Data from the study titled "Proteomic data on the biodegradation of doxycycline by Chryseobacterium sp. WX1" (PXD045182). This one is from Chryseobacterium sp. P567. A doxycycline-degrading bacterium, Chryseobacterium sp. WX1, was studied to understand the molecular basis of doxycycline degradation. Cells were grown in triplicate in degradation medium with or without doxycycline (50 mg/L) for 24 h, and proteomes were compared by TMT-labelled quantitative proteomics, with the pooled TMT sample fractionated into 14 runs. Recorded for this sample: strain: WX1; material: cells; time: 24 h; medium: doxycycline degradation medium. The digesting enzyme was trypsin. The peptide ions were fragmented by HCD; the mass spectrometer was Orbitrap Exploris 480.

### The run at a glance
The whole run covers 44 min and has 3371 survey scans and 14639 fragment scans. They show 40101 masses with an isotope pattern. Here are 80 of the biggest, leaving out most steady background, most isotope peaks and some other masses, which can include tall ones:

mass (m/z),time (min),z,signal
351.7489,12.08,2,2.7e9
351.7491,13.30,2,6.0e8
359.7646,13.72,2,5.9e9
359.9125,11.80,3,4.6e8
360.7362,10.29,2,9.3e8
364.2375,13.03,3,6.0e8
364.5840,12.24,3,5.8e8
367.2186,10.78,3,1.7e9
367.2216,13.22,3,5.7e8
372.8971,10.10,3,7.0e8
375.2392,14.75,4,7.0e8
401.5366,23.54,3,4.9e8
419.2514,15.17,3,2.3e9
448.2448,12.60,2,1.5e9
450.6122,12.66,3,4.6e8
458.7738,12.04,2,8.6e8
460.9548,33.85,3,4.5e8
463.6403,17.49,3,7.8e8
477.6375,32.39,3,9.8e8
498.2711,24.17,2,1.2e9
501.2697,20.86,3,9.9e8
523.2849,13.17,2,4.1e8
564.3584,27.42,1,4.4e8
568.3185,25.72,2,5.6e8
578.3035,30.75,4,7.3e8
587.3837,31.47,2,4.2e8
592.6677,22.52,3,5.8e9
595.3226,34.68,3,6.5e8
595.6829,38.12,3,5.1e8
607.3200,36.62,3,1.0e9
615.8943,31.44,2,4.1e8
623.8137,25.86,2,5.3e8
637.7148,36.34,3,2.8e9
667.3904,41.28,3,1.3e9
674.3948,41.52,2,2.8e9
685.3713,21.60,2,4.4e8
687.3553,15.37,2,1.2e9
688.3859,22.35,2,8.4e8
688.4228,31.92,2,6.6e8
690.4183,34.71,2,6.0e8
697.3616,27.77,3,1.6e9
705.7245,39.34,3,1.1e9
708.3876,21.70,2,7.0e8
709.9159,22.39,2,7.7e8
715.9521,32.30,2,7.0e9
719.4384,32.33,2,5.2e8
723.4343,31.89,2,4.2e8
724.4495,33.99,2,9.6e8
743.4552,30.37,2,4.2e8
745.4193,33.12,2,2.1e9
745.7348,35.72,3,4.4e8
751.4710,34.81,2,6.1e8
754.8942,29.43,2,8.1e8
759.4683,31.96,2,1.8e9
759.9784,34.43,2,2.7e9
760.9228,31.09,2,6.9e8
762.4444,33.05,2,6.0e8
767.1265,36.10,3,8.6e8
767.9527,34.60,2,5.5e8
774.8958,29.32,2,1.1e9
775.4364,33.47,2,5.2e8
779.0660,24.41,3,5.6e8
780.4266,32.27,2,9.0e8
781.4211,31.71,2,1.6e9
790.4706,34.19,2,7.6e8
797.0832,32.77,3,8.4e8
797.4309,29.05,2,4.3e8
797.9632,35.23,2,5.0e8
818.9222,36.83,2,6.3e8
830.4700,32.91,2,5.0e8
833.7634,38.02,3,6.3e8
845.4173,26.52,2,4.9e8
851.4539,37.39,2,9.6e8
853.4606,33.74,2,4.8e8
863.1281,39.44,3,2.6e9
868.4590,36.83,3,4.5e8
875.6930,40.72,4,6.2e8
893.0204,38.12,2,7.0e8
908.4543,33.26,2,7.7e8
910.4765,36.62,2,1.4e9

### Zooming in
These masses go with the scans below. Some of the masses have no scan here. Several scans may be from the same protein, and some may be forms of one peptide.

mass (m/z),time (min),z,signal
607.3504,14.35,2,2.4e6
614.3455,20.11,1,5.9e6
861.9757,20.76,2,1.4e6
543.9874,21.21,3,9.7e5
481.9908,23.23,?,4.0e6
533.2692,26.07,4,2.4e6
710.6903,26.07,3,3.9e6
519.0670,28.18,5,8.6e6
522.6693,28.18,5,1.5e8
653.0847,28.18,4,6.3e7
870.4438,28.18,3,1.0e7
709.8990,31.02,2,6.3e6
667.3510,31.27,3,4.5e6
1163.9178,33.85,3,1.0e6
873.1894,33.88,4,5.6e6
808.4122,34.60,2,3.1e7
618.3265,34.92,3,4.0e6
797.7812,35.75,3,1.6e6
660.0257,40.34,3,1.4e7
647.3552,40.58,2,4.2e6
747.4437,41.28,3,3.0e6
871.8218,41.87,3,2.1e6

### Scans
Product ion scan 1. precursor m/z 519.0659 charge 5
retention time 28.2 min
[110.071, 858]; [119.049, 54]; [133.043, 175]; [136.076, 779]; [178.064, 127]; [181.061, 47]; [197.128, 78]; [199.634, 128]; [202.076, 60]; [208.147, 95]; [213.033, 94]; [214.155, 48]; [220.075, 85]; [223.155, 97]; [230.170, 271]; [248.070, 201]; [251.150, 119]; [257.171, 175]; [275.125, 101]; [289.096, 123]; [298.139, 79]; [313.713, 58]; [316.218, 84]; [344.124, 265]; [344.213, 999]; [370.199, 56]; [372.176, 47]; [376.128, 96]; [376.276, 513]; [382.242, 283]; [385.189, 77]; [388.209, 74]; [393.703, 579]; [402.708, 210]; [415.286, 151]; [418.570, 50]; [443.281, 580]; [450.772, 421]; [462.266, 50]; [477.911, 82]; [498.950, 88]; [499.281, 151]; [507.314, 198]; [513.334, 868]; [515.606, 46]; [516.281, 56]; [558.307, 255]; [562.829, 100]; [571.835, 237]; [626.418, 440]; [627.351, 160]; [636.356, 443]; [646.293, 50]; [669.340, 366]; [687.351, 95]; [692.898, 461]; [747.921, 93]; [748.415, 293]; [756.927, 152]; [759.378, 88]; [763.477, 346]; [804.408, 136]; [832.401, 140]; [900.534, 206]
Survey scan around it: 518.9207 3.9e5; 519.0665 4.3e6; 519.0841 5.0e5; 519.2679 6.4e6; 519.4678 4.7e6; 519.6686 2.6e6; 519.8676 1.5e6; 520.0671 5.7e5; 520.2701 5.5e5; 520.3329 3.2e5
Rank 1: [TMT6plex]-NVDE[Dehydrated]YSC[Carbamidomethyl]QLEEIHHIHK[TMT6plex], probability 0.85 / something else, probability 0.15
Source protein: 4-hydroxy-tetrahydrodipicolinate reductase (dapB, A0A411DQU4, Chryseobacterium indologenes)
What each peak is: 110.071 H immonium, 133.043 C(cam) immonium, 136.076 Y immonium, 220.075 internal SC[Carbamidomethyl]-CO, 223.155 internal IH-CO, 230.170 whole tag, 248.070 internal SC[Carbamidomethyl], 251.150 internal IH, 257.171 y2 2+, 275.125 internal HH, 289.096 internal C[Carbamidomethyl]Q, 313.713 y3 2+, 316.218 a1, 344.213 b1, 372.176 internal LEE, 376.128 internal SC[Carbamidomethyl]Q, 376.276 y1, 382.242 y4 2+, 388.209 internal IHH, 415.286 a2, 443.281 b2, 450.772 y5 2+, 462.266 y9 3+, 507.314 y6 2+, 513.334 y2, 558.307 b3, 562.829 y7-H2O 2+, 571.835 y7 2+, 626.418 y3, 627.351 y8-H2O 2+, 636.356 y8 2+, 669.340 b4, 692.898 y9 2+, 747.921 y10-H2O 2+, 748.415 y10-NH3 2+, 756.927 y10 2+, 763.477 y4, 804.408 a5, 832.401 b5, 900.534 y5

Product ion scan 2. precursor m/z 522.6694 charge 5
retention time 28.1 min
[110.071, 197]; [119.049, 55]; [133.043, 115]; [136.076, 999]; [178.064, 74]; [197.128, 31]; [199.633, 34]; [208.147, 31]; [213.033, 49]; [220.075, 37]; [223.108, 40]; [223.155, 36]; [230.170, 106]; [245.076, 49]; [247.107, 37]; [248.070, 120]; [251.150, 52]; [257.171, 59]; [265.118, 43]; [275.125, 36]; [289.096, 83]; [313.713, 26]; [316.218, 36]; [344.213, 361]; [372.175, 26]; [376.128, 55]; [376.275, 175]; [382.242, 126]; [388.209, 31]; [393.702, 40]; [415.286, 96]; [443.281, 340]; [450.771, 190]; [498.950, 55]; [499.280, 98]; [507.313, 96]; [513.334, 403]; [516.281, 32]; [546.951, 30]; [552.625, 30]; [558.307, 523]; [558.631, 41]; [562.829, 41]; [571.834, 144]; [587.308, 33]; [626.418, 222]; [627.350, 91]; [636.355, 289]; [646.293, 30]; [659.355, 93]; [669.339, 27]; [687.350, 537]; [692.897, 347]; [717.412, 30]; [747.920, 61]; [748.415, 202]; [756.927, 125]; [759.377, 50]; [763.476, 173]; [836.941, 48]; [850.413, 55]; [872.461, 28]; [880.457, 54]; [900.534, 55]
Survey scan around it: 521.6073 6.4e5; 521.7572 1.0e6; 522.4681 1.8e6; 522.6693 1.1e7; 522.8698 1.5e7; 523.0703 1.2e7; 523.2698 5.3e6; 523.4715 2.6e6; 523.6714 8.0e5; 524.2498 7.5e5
Relative to scan 1, this peptide measures about 18.02 Da heavier. The peaks in common include that scan's y4 2+, y5, y5 2+, y6 2+, y7 2+, y8 2+, y9 2+ and y10 2+. Shifted by that mass: that scan's b4 to 687.350, b5 to 850.413.
Rank 1: [TMT6plex]-NVDEYSC[Carbamidomethyl]QLEEIHHIHK[TMT6plex], probability 0.99
Source protein: 4-hydroxy-tetrahydrodipicolinate reductase (dapB, A0A411DQU4, Chryseobacterium indologenes)
What each peak is: 110.071 H immonium, 133.043 C(cam) immonium, 136.076 Y immonium, 220.075 internal SC[Carbamidomethyl]-CO, 223.155 internal IH-CO, 230.170 whole tag, 245.076 internal DE, 248.070 internal SC[Carbamidomethyl], 251.150 internal IH, 257.171 y2 2+, 275.125 internal HH, 289.096 internal C[Carbamidomethyl]Q, 313.713 y3 2+, 316.218 a1, 344.213 b1, 372.175 internal LEE, 376.128 internal SC[Carbamidomethyl]Q, 376.275 y1, 382.242 y4 2+, 388.209 internal IHH, 415.286 a2, 443.281 b2, 450.771 y5 2+, 507.313 y6 2+, 513.334 y2, 558.307 b3, 562.829 y7-H2O 2+, 571.834 y7 2+, 587.308 y12 3+, 626.418 y3, 627.350 y8-H2O 2+, 636.355 y8 2+, 659.355 a4, 669.339 b4-H2O, 687.350 b4, 692.897 y9 2+, 747.920 y10-H2O 2+, 748.415 y10-NH3 2+, 756.927 y10 2+, 763.476 y4, 836.941 y11 2+, 850.413 b5, 880.457 y12 2+, 900.534 y5

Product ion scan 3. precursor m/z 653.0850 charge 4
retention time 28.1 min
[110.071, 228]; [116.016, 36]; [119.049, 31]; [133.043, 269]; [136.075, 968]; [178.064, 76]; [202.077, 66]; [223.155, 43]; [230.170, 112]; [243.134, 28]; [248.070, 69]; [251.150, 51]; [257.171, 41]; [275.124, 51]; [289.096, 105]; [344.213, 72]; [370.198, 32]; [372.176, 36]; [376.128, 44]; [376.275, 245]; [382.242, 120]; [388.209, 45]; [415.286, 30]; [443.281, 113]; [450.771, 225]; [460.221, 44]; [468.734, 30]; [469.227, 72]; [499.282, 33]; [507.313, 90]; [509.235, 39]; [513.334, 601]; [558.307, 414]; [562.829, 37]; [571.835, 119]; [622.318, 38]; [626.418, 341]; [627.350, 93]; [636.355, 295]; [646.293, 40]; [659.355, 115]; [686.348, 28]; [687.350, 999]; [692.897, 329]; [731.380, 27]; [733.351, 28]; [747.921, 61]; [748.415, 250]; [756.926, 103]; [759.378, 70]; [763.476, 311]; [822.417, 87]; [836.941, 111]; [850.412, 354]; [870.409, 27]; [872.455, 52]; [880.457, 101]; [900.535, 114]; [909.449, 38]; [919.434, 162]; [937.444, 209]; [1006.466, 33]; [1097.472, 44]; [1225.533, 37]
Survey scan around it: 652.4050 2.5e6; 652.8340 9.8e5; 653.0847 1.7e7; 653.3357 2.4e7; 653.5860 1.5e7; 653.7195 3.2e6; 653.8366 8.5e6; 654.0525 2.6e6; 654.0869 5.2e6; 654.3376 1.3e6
The same neutral mass as scan 2, in a different charge state and at about the same time. Shared peaks include that scan's y5 2+, y6 2+, y7 2+, y8 2+, y9 2+, y10 2+, y11 2+ and y12 2+.
Rank 1: [TMT6plex]-NVDEYSC[Carbamidomethyl]QLEEIHHIHK[TMT6plex], probability 0.99
Source protein: 4-hydroxy-tetrahydrodipicolinate reductase (dapB, A0A411DQU4, Chryseobacterium indologenes)
What each peak is: 110.071 H immonium, 133.043 C(cam) immonium, 136.075 Y immonium, 223.155 internal IH-CO, 230.170 whole tag, 243.134 internal LE, 248.070 internal SC[Carbamidomethyl], 251.150 internal IH, 257.171 y2 2+, 275.124 internal HH, 289.096 internal C[Carbamidomethyl]Q, 344.213 b1, 372.176 internal LEE, 376.128 internal SC[Carbamidomethyl]Q, 376.275 y1, 382.242 y4 2+, 388.209 internal IHH, 415.286 a2, 443.281 b2, 450.771 y5 2+, 507.313 y6 2+, 509.235 internal EEIH, 513.334 y2, 558.307 b3, 562.829 y7-H2O 2+, 571.835 y7 2+, 626.418 y3, 627.350 y8-H2O 2+, 636.355 y8 2+, 659.355 a4, 687.350 b4, 692.897 y9 2+, 747.921 y10-H2O 2+, 748.415 y10-NH3 2+, 756.926 y10 2+, 763.476 y4, 822.417 a5, 836.941 y11 2+, 850.412 b5, 880.457 y12 2+, 900.535 y5, 909.449 a6, 919.434 b6-H2O, 937.444 b6, 1097.472 b7, 1225.533 b8

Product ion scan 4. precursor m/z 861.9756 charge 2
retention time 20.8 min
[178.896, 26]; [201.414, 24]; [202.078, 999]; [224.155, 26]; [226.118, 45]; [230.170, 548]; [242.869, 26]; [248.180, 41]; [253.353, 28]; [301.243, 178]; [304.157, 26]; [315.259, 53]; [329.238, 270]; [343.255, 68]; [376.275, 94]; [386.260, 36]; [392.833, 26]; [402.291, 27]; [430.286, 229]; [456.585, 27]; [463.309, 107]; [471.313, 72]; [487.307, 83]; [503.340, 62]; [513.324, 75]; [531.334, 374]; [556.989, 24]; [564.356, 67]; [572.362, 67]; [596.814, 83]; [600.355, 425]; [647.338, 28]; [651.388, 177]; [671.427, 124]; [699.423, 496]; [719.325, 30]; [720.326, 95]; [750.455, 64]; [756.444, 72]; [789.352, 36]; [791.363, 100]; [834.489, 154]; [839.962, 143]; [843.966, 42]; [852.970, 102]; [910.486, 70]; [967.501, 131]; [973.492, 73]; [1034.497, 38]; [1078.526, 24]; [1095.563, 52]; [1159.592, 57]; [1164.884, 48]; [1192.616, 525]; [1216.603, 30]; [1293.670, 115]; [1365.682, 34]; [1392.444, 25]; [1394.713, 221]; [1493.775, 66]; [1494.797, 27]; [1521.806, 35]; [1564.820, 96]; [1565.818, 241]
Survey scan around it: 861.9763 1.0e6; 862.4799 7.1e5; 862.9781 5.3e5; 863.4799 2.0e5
Rank 1: [TMT6plex]-VTTPQGC[Carbamidomethyl]VSTSK[TMT6plex], probability 0.99
Source protein: T9SS type B sorting domain-containing protein (EU348_17530, A0A411DR83, Chryseobacterium indologenes)
What each peak is: 226.118 internal PQ, 230.170 whole tag, 301.243 a1, 329.238 b1, 376.275 y1, 402.291 a2, 430.286 b2, 463.309 y2, 503.340 a3, 513.324 b3-H2O, 531.334 b3, 564.356 y3, 596.814 y9 2+, 647.338 y10 2+, 651.388 y4, 750.455 y5, 756.444 b5, 852.970 p-H2O 2+, 910.486 y6, 967.501 y7, 973.492 b7, 1095.563 y8, 1159.592 b9, 1192.616 y9, 1293.670 y10, 1394.713 y11

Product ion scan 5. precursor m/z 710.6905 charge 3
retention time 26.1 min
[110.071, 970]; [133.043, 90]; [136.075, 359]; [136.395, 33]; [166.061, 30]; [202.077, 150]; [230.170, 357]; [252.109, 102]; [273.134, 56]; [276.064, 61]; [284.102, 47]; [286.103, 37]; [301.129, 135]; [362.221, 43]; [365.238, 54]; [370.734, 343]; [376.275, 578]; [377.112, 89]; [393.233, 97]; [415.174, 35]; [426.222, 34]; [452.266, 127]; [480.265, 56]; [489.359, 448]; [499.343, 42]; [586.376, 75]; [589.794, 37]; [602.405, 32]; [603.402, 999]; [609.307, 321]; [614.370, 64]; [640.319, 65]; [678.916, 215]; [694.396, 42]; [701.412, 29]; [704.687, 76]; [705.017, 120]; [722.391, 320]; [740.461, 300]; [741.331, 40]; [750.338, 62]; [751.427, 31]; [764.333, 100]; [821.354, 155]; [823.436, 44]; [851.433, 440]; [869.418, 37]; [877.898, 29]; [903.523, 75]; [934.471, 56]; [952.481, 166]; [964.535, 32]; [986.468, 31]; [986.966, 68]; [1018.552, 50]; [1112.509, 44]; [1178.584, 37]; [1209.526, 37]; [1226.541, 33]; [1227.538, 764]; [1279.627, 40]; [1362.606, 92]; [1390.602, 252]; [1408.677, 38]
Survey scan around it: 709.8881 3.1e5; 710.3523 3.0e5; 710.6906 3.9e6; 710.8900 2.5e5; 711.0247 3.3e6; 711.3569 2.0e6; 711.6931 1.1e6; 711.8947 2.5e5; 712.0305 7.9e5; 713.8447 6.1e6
Rank 1: [TMT6plex]-YSEIETC[Carbamidomethyl]DYHNIK[TMT6plex], probability 0.95 / [TMT6plex]-YSEIETC[Carbamidomethyl]DYHNLK[TMT6plex], probability 0.05
Source protein: Ribonuclease Z (rnz, A0A411DLG1, Chryseobacterium indologenes)
What each peak is under the best match: 110.071 H immonium, 133.043 C(cam) immonium, 136.075 Y immonium, 230.170 whole tag, 252.109 internal HN, 273.134 internal YH-CO, 276.064 internal C[Carbamidomethyl]D, 301.129 internal YH, 362.221 y4-NH3 2+, 365.238 a1, 370.734 y4 2+, 376.275 y1, 377.112 internal TC[Carbamidomethyl]D, 393.233 b1, 415.174 internal YHN, 452.266 y5 2+, 480.265 b2, 489.359 y2, 586.376 y3-NH3, 589.794 y7 2+, 603.402 y3, 609.307 b3, 640.319 y8 2+, 694.396 a4, 704.687 p-H2O 3+, 705.017 p-NH3 3+, 722.391 b4, 740.461 y4, 764.333 b10 2+, 821.354 b11 2+, 823.436 a5, 851.433 b5, 869.418 y12 2+, 877.898 b12 2+, 903.523 y5, 934.471 b6-H2O, 952.481 b6, 1018.552 y6, 1112.509 b7, 1178.584 y7, 1209.526 b8-H2O, 1227.538 b8, 1279.627 y8, 1362.606 a9, 1390.602 b9, 1408.677 y9

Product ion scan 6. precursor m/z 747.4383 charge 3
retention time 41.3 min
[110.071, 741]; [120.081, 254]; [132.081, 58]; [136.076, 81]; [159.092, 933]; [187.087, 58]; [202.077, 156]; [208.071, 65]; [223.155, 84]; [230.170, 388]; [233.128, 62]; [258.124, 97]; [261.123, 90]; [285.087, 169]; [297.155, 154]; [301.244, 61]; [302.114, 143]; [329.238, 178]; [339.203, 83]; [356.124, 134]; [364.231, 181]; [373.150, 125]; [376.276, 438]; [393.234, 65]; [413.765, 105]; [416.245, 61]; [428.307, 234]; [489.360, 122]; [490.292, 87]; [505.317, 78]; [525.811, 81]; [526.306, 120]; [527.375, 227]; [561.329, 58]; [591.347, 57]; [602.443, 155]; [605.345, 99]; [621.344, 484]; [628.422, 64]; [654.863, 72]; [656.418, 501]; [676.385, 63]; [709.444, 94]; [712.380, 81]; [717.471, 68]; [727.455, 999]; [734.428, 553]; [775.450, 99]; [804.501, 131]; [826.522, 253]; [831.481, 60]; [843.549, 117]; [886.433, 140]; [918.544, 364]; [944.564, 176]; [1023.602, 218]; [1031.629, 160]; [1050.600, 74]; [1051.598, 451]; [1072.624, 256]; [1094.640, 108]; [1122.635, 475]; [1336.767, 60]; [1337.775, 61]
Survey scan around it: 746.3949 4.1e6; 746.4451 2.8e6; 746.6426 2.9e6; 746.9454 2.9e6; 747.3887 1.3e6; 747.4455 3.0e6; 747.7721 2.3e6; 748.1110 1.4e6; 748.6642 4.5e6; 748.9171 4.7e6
Rank 1: [TMT6plex]-YIDIPLQHINSDLLK[TMT6plex], probability 0.99
Source protein: Ribosomal protein uS12 methylthiotransferase RimO (rimO, A0A411DJP6, Chryseobacterium indologenes)
What each peak is: 110.071 H immonium, 136.076 Y immonium, 230.170 whole tag, 339.203 internal PLQ, 376.276 y1, 393.234 b1, 489.360 y2, 602.443 y3, 605.345 b8 2+, 621.344 b3, 717.471 y4, 734.428 b4, 804.501 y5, 831.481 b5, 918.544 y6, 944.564 b6, 1031.629 y7, 1072.624 b7

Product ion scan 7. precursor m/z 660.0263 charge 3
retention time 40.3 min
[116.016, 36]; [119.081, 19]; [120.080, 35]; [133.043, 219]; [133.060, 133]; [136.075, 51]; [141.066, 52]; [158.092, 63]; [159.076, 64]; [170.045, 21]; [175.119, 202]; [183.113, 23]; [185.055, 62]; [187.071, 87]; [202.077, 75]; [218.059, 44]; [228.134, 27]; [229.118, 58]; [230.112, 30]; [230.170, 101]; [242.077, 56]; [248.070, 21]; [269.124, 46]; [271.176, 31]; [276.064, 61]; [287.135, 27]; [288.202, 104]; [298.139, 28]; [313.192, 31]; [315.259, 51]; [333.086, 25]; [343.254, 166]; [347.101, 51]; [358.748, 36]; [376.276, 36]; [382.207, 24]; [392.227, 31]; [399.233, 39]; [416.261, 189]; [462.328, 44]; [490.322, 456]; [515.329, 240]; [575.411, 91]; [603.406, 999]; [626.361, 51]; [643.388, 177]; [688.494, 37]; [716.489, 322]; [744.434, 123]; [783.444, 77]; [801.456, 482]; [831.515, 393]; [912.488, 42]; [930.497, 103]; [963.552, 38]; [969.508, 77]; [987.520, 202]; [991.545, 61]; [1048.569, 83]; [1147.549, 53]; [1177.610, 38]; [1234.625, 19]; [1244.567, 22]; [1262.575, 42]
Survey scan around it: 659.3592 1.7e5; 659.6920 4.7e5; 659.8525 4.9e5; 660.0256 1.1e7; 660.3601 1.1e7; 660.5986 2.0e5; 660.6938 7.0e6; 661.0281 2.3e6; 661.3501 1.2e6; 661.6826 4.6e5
Rank 1: [TMT6plex]-LFLIDC[Carbamidomethyl]GEGTQVQLR, probability 0.99
Source protein: Ribonuclease Z (rnz, A0A411DLG1, Chryseobacterium indologenes)
What each peak is: 120.080 F immonium, 133.043 C(cam) immonium, 141.066 internal GT-H2O, 158.092 y1-NH3, 159.076 internal GT, 175.119 y1, 187.071 internal GE, 218.059 internal C[Carbamidomethyl]G, 228.134 internal QV, 229.118 internal ID, 230.112 internal TQ, 230.170 whole tag, 248.070 internal DC[Carbamidomethyl]-CO, 269.124 internal GTQ-H2O, 271.176 y2-NH3, 276.064 internal DC[Carbamidomethyl], 287.135 internal GTQ, 288.202 y2, 315.259 a1, 333.086 internal DC[Carbamidomethyl]G, 343.254 b1, 347.101 internal C[Carbamidomethyl]GE, 392.227 y7-H2O 2+, 399.233 y3-NH3, 416.261 y3, 462.328 a2, 490.322 b2, 515.329 y4, 575.411 a3, 603.406 b3, 626.361 y5-NH3, 643.388 y5, 688.494 a4, 716.489 b4, 744.434 y6, 783.444 y7-H2O, 801.456 y7, 831.515 b5, 912.488 y8-H2O, 930.497 y8, 963.552 a6, 969.508 y9-H2O, 987.520 y9, 991.545 b6, 1048.569 b7, 1147.549 y10, 1177.610 b8, 1234.625 b9, 1244.567 y11-H2O, 1262.575 y11

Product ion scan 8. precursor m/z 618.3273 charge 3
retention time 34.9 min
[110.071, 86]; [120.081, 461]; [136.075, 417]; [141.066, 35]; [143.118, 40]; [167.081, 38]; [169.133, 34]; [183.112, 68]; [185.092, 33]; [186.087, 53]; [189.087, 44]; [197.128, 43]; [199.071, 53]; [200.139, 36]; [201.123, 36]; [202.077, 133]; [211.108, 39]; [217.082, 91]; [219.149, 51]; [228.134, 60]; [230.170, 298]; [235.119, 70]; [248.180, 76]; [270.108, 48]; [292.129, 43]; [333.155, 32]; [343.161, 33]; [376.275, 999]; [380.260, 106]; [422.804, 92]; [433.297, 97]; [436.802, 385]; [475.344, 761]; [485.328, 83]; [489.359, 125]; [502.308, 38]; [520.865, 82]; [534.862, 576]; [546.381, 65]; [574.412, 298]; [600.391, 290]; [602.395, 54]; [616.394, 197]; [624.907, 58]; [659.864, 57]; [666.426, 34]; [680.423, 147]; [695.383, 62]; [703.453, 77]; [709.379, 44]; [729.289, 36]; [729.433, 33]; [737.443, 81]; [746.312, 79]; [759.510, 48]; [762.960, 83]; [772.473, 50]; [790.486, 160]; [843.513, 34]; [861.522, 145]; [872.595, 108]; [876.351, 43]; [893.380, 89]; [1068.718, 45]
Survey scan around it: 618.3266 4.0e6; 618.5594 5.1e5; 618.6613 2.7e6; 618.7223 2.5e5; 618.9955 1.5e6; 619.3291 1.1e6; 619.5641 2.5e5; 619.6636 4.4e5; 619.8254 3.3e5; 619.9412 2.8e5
Rank 1: LNDSMGQFVASEVVK[TMT6plex], probability 0.99
Source protein: Nucleotide sugar dehydrogenase (EU348_16750, A0A411DQT2, Chryseobacterium indologenes)
What each peak is: 120.081 F immonium, 186.087 internal GQ, 189.087 internal SE-CO, 199.071 internal SE-H2O, 200.139 a2, 211.108 b2-NH3, 217.082 internal SE, 228.134 b2, 230.170 whole tag, 333.155 internal GQF, 343.161 b3, 376.275 y1, 475.344 y2, 574.412 y3, 703.453 y4, 729.289 b7-NH3, 746.312 b7, 772.473 y5-H2O, 790.486 y5, 843.513 y6-H2O, 861.522 y6, 876.351 b8-NH3, 893.380 b8

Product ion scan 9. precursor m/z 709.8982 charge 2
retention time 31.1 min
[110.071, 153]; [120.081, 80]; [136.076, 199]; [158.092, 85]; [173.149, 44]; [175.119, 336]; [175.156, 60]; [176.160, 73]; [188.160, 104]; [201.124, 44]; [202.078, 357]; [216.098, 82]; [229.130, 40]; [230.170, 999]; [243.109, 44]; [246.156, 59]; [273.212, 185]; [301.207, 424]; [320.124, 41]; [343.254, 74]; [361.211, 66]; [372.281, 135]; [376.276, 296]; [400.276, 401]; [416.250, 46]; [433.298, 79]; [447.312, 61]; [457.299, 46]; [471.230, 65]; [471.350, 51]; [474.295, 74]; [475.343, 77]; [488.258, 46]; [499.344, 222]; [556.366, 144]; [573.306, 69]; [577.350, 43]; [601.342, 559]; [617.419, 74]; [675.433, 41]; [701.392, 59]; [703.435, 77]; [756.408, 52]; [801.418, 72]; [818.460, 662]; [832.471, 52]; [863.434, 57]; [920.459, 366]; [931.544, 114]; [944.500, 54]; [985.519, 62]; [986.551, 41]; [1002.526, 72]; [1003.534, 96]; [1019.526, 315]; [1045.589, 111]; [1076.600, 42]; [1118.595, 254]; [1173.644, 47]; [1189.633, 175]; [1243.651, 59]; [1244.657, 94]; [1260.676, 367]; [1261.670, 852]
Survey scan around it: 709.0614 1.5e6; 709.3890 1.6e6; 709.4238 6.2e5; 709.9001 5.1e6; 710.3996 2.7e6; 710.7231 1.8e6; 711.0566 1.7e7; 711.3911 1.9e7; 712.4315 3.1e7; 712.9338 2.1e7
Rank 1: [TMT6plex]-AVVGFDINQAR, probability 0.99
Source protein: Nucleotide sugar dehydrogenase (EU348_16750, A0A411DQT2, Chryseobacterium indologenes)
What each peak is: 120.081 F immonium, 158.092 y1-NH3, 175.119 y1, 229.130 y2-NH3, 230.170 whole tag, 243.109 internal NQ, 246.156 y2, 273.212 a1, 301.207 b1, 320.124 internal GFD, 372.281 a2, 400.276 b2, 471.230 y4-NH3, 471.350 a3, 488.258 y4, 499.344 b3, 556.366 b4, 601.342 y5, 701.392 p-NH3 2+, 703.435 b5, 818.460 b6, 863.434 y7, 920.459 y8, 931.544 b7, 1019.526 y9, 1045.589 b8, 1118.595 y10, 1173.644 b9

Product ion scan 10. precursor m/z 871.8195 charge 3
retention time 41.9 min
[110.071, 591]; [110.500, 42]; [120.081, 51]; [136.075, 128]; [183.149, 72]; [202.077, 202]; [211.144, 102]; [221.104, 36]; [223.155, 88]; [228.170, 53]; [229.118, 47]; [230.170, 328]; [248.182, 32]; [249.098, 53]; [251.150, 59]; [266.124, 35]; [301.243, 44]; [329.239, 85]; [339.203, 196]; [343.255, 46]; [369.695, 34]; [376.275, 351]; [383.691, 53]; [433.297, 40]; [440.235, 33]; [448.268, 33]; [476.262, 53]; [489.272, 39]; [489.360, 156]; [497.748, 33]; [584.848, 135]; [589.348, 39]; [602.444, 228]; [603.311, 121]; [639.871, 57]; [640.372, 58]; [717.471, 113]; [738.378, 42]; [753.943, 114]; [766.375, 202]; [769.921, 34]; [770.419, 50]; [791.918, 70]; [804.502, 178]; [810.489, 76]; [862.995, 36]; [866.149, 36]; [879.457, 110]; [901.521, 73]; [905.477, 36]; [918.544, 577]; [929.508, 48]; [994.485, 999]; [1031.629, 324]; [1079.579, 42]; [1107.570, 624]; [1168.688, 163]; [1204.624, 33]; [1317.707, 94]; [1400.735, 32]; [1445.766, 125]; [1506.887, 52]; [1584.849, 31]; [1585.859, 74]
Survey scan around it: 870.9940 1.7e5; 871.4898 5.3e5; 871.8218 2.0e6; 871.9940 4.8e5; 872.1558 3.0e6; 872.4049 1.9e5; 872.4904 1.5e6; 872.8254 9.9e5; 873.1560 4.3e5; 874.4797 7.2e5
Relative to scan 6, the neutral mass is about 373.14 Da heavier. Shared peaks include that scan's y1, y2, y3, y4, y5, y6 and y7. Shifted by that mass: that scan's b1 to 766.375 (b4 here), b3 to 994.485 (b6 here), b4 to 1107.570 (b7 here), b5 to 1204.624 (b8 here), b6 to 1317.707 (b9 here).
Rank 1: [TMT6plex]-VC[Carbamidomethyl]NYIDIPLQHINSDLLK[TMT6plex], probability 0.99
Source protein: Ribosomal protein uS12 methylthiotransferase RimO (rimO, A0A411DJP6, Chryseobacterium indologenes)
What each peak is: 110.071 H immonium, 136.075 Y immonium, 183.149 internal IP-CO, 211.144 internal IP, 223.155 internal HI-CO, 229.118 internal ID, 230.170 whole tag, 251.150 internal HI, 266.124 internal QH, 301.243 a1, 329.239 b1, 339.203 internal PLQ, 376.275 y1, 476.262 internal PLQH, 489.272 b2, 489.360 y2, 584.848 y8 2+, 589.348 internal PLQHI, 602.444 y3, 603.311 b3, 639.871 y9-H2O 2+, 640.372 y9-H2O 2+ M+1, 717.471 y4, 738.378 a4, 753.943 y11 2+, 766.375 b4, 791.918 b11 2+, 804.502 y5, 810.489 y12 2+, 866.149 p-NH3 3+, 879.457 b5, 901.521 y6-NH3, 905.477 b13 2+, 918.544 y6, 994.485 b6, 1031.629 y7, 1079.579 a7, 1107.570 b7, 1168.688 y8, 1204.624 b8, 1317.707 b9, 1445.766 b10, 1506.887 y11

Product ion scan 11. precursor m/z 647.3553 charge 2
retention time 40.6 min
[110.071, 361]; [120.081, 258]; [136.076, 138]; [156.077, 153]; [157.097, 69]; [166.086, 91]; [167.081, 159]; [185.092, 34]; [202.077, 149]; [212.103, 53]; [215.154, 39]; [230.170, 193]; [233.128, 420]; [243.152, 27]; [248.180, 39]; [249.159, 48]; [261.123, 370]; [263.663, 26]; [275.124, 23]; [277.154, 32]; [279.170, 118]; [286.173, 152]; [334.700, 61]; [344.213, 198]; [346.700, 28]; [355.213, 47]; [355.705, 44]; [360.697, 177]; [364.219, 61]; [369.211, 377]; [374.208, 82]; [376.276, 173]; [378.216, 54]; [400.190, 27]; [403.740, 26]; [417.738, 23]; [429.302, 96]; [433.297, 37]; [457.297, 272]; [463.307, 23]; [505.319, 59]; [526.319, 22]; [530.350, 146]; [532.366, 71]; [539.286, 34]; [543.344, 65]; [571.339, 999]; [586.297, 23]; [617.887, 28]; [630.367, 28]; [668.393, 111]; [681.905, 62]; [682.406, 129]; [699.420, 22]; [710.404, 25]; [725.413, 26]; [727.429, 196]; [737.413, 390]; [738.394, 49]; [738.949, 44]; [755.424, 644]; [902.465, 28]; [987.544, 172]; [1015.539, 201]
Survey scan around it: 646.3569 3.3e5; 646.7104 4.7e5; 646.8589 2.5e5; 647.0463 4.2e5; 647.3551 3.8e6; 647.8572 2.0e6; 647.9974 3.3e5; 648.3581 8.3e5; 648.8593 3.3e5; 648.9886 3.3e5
Rank 1: [TMT6plex]-NINPSPYLF, probability 0.99
Source protein: Anthranilate synthase component 1 (EU348_09005, A0A411DLS6, Chryseobacterium indologenes)
What each peak is: 120.081 F immonium, 136.076 Y immonium, 157.097 internal PS-CO, 166.086 y1, 167.081 internal PS-H2O, 185.092 internal PS, 212.103 internal NP, 230.170 whole tag, 233.128 internal PY-CO, 249.159 internal YL-CO, 261.123 internal PY, 277.154 internal YL, 279.170 y2, 344.213 b1, 374.208 internal PYL, 429.302 a2, 457.297 b2, 539.286 y4, 543.344 a3, 571.339 b3, 668.393 b4, 727.429 a5, 737.413 b5-H2O, 738.394 b5-NH3, 755.424 b5, 987.544 a7, 1015.539 b7

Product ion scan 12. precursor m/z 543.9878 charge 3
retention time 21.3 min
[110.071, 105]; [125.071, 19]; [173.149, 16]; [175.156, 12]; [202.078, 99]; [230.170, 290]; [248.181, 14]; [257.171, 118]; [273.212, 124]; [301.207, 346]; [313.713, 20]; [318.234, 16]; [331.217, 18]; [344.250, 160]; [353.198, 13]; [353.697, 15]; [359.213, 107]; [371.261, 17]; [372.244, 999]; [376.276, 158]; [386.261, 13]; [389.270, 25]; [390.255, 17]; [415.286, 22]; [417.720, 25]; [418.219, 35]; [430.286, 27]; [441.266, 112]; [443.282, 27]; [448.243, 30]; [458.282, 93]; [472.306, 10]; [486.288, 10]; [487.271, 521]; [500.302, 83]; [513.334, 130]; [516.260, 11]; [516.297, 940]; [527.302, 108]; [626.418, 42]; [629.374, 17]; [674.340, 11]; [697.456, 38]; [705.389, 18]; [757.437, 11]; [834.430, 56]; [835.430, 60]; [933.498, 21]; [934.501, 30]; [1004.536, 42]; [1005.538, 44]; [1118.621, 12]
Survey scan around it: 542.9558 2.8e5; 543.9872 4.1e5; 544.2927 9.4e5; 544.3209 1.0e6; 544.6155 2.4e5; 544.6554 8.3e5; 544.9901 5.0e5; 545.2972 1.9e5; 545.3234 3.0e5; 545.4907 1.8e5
Rank 1: unassigned

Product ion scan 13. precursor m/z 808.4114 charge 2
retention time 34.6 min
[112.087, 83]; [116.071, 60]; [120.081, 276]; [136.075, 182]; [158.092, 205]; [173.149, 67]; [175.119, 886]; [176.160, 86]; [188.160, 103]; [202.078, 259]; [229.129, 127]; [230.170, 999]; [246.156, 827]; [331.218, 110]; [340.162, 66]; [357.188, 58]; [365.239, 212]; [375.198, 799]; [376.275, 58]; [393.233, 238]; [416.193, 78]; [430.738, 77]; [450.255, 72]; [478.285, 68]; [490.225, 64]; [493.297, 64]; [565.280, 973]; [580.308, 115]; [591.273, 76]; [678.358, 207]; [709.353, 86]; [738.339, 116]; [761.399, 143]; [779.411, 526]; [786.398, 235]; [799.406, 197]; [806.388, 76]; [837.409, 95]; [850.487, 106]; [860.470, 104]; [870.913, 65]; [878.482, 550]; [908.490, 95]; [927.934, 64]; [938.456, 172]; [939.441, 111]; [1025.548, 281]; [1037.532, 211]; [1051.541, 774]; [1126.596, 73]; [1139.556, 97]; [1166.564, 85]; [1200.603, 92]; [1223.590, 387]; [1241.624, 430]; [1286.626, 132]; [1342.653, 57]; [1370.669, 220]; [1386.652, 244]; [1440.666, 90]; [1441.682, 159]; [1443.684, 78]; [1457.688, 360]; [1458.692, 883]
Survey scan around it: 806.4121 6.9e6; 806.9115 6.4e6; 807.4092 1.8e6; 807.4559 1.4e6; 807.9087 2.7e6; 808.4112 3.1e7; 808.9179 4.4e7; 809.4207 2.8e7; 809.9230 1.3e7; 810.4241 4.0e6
Rank 1: [TMT6plex]-YGDLTVFTDEAR, probability 0.99
Source protein: Ribonuclease Z (rnz, A0A411DLG1, Chryseobacterium indologenes)
What each peak is: 112.087 R-NH3 immonium, 120.081 F immonium, 136.075 Y immonium, 158.092 y1-NH3, 175.119 y1, 229.129 y2-NH3, 230.170 whole tag, 246.156 y2, 357.188 y3-H2O, 365.239 a1, 375.198 y3, 393.233 b1, 450.255 b2, 490.225 y4, 565.280 b3, 591.273 y5, 738.339 y6, 761.399 b5-H2O, 779.411 b5, 799.406 p-H2O 2+, 837.409 y7, 850.487 a6, 860.470 b6-H2O, 878.482 b6, 938.456 y8, 1025.548 b7, 1051.541 y9, 1126.596 b8, 1166.564 y10, 1223.590 y11, 1241.624 b9, 1370.669 b10

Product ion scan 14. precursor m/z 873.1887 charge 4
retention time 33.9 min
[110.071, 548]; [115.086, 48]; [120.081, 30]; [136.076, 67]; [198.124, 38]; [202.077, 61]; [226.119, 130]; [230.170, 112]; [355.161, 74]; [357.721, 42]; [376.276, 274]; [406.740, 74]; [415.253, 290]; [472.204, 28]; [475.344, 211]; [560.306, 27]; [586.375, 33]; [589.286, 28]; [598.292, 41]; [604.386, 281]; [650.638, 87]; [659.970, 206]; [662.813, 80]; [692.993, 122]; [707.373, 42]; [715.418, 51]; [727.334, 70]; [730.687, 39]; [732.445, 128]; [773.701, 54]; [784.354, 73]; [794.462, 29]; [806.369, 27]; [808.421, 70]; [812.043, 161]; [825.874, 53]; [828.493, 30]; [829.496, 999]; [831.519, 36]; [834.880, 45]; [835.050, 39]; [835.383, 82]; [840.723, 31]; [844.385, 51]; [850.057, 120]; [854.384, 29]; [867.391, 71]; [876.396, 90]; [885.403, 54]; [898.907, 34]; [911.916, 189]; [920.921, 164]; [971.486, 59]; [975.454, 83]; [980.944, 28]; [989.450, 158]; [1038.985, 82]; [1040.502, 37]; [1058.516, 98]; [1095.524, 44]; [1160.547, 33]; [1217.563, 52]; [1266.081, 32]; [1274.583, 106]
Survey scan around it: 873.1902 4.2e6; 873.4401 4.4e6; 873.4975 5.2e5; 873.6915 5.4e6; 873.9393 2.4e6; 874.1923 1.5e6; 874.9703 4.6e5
Rank 1: [TMT6plex]-LGC[Carbamidomethyl]FTYSHEENTTAHVLEDNIPQEVK[TMT6plex], probability 0.99
Source protein: Ribosomal protein uS12 methylthiotransferase RimO (rimO, A0A411DJP6, Chryseobacterium indologenes)
What each peak is: 110.071 H immonium, 120.081 F immonium, 136.076 Y immonium, 198.124 internal PQ-CO, 226.119 internal PQ, 230.170 whole tag, 355.161 internal PQE, 357.721 y4-H2O 2+, 376.276 y1, 406.740 y5-NH3 2+, 415.253 y5 2+, 472.204 internal LEDN, 475.344 y2, 560.306 b3, 586.375 y3-H2O, 589.286 b8-H2O 2+, 598.292 b8 2+, 604.386 y3, 659.970 b15 3+, 662.813 b9 2+, 692.993 b16 3+, 707.373 b4, 715.418 y4-NH3, 727.334 b10 2+, 730.687 b17 3+, 732.445 y4, 773.701 b18 3+, 784.354 b11 2+, 808.421 b5, 812.043 b19 3+, 825.874 b12-H2O 2+, 829.496 y5, 834.880 b12 2+, 835.383 b12 2+ M+1, 850.057 b20 3+, 876.396 b13-H2O 2+, 885.403 b13 2+, 911.916 b14-H2O 2+, 920.921 b14 2+, 971.486 b6, 980.944 b15-NH3 2+, 989.450 b15 2+, 1038.985 b16 2+, 1040.502 b7-H2O, 1058.516 b7, 1095.524 b17 2+, 1217.563 b19 2+, 1266.081 b20-NH3 2+, 1274.583 b20 2+

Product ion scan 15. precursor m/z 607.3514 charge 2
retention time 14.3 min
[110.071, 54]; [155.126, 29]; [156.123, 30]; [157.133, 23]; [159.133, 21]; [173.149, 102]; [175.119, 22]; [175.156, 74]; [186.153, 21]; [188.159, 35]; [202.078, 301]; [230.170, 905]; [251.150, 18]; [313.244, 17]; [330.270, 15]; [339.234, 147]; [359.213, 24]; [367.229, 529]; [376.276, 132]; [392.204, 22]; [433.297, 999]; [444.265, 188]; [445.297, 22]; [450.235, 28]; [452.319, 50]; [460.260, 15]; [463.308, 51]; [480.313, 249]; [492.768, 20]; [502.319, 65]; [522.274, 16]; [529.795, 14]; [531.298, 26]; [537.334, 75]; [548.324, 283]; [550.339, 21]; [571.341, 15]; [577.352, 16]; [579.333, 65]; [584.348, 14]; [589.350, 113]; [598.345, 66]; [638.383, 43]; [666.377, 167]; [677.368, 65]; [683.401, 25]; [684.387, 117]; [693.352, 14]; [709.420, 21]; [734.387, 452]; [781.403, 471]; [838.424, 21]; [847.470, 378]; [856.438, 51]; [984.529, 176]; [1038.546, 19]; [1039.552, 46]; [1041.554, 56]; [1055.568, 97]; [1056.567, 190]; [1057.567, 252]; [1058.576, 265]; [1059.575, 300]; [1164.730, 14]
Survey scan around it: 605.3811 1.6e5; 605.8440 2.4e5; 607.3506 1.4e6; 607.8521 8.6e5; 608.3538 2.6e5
Rank 1: [TMT6plex]-HLGEN[Deamidated]GK[TMT6plex], probability 0.99
Source protein: NAD(P)-dependent oxidoreductase (EU348_10615, A0A411DMR2, Chryseobacterium indologenes)
What each peak is: 110.071 H immonium, 230.170 whole tag, 339.234 a1, 367.229 b1, 376.276 y1, 433.297 y2, 452.319 a2, 480.313 b2, 531.298 y3-NH3, 537.334 b3, 548.324 y3, 598.345 p-H2O 2+, 638.383 a4, 666.377 b4, 677.368 y4, 734.387 y5, 781.403 b5, 838.424 b6, 847.470 y6

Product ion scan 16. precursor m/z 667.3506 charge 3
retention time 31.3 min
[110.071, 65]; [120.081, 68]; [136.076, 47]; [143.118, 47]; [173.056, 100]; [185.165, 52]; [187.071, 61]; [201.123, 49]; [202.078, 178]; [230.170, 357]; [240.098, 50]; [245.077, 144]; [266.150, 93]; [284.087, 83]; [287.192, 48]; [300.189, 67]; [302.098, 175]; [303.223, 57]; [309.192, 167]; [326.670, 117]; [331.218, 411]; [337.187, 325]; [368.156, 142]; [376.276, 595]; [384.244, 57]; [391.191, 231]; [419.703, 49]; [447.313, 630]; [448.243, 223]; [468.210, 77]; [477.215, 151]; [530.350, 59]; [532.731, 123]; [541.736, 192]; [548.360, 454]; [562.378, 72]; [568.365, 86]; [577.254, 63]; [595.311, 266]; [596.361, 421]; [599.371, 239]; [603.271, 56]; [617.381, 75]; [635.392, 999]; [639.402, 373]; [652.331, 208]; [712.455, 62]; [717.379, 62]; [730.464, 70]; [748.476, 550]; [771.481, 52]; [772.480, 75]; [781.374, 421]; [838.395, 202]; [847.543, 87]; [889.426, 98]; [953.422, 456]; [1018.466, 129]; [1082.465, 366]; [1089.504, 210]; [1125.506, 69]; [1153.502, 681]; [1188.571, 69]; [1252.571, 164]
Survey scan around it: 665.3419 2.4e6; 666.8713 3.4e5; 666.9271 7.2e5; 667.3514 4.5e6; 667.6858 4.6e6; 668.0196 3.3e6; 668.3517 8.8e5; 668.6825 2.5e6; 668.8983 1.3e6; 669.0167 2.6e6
Rank 1: [TMT6plex]-AM[Oxidation]FGEGDEAVLSTAK[TMT6plex], probability 0.99
Source protein: NADH dehydrogenase (AOB46_18510, A0A0N0IUM5, Chryseobacterium indologenes)
What each peak is: 120.081 F immonium, 173.056 internal GD, 187.071 internal GE, 201.123 internal LS, 230.170 whole tag, 245.077 internal DE, 284.087 internal EGD-H2O, 300.189 internal VLS, 302.098 internal EGD, 309.192 y4-H2O 2+, 376.276 y1, 384.244 b2-CH4SO, 447.313 y2, 448.243 b2, 530.350 y3-H2O, 548.360 y3, 595.311 b3, 617.381 y4-H2O, 635.392 y4, 652.331 b4, 717.379 b5-CH4SO, 730.464 y5-H2O, 748.476 y5, 781.374 b5, 838.395 b6, 847.543 y6, 889.426 b7-CH4SO, 953.422 b7, 1018.466 b8-CH4SO, 1082.465 b8, 1089.504 b9-CH4SO, 1125.506 a9, 1153.502 b9, 1188.571 b10-CH4SO, 1252.571 b10

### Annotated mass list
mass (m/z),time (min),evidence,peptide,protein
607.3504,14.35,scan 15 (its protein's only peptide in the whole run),[TMT6plex]-HLGEN[Deamidated]GK[TMT6plex],NAD(P)-dependent oxidoreductase (A0A411DMR2) (rests on one peptide)
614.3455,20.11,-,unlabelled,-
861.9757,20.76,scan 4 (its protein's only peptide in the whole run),[TMT6plex]-VTTPQGC[Carbamidomethyl]VSTSK[TMT6plex],T9SS type B sorting domain-containing protein (A0A411DR83) (rests on one peptide)
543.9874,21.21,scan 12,unlabelled,-
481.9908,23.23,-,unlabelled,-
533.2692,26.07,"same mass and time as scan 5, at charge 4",[TMT6plex]-YSEIETC[Carbamidomethyl]DYHNIK[TMT6plex],rnz
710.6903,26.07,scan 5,[TMT6plex]-YSEIETC[Carbamidomethyl]DYHNIK[TMT6plex],rnz
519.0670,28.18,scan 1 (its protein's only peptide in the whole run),[TMT6plex]-NVDE[Dehydrated]YSC[Carbamidomethyl]QLEEIHHIHK[TMT6plex],dapB (rests on one peptide)
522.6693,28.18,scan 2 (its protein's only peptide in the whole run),[TMT6plex]-NVDEYSC[Carbamidomethyl]QLEEIHHIHK[TMT6plex],dapB (rests on one peptide)
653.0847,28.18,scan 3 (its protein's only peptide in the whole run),[TMT6plex]-NVDEYSC[Carbamidomethyl]QLEEIHHIHK[TMT6plex],dapB (rests on one peptide)
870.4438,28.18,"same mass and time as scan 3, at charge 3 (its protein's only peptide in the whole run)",[TMT6plex]-NVDEYSC[Carbamidomethyl]QLEEIHHIHK[TMT6plex],dapB (rests on one peptide)
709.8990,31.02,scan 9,[TMT6plex]-AVVGFDINQAR,Nucleotide sugar dehydrogenase (A0A411DQT2)
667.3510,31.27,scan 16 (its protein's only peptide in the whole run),[TMT6plex]-AM[Oxidation]FGEGDEAVLSTAK[TMT6plex],NADH dehydrogenase (A0A0N0IUM5) (rests on one peptide)
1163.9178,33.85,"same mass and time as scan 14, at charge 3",[TMT6plex]-LGC[Carbamidomethyl]FTYSHEENTTAHVLEDNIPQEVK[TMT6plex],rimO
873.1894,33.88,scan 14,[TMT6plex]-LGC[Carbamidomethyl]FTYSHEENTTAHVLEDNIPQEVK[TMT6plex],rimO
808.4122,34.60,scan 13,[TMT6plex]-YGDLTVFTDEAR,rnz
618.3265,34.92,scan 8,LNDSMGQFVASEVVK[TMT6plex],Nucleotide sugar dehydrogenase (A0A411DQT2)
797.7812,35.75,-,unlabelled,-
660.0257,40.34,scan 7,[TMT6plex]-LFLIDC[Carbamidomethyl]GEGTQVQLR,rnz
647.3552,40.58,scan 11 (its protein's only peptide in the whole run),[TMT6plex]-NINPSPYLF,Anthranilate synthase component 1 (A0A411DLS6) (rests on one peptide)
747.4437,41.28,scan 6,[TMT6plex]-YIDIPLQHINSDLLK[TMT6plex],rimO
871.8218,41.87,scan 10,[TMT6plex]-VC[Carbamidomethyl]NYIDIPLQHINSDLLK[TMT6plex],rimO

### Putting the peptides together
- Scans 5, 7 and 13: 3 peptides of Ribonuclease Z (rnz, A0A411DLG1, Chryseobacterium indologenes). These scans cover residues 32-46, 168-180 and 276-287 of its 304 residues.
- Scans 6, 10 and 14: 3 peptides of Ribosomal protein uS12 methylthiotransferase RimO (rimO, A0A411DJP6, Chryseobacterium indologenes). These scans cover residues 247-264 and 322-347 of its 433 residues.
- Scans 8 and 9: 2 peptides of Nucleotide sugar dehydrogenase (EU348_16750, A0A411DQT2, Chryseobacterium indologenes). These scans cover residues 28-38 and 298-312 of its 431 residues.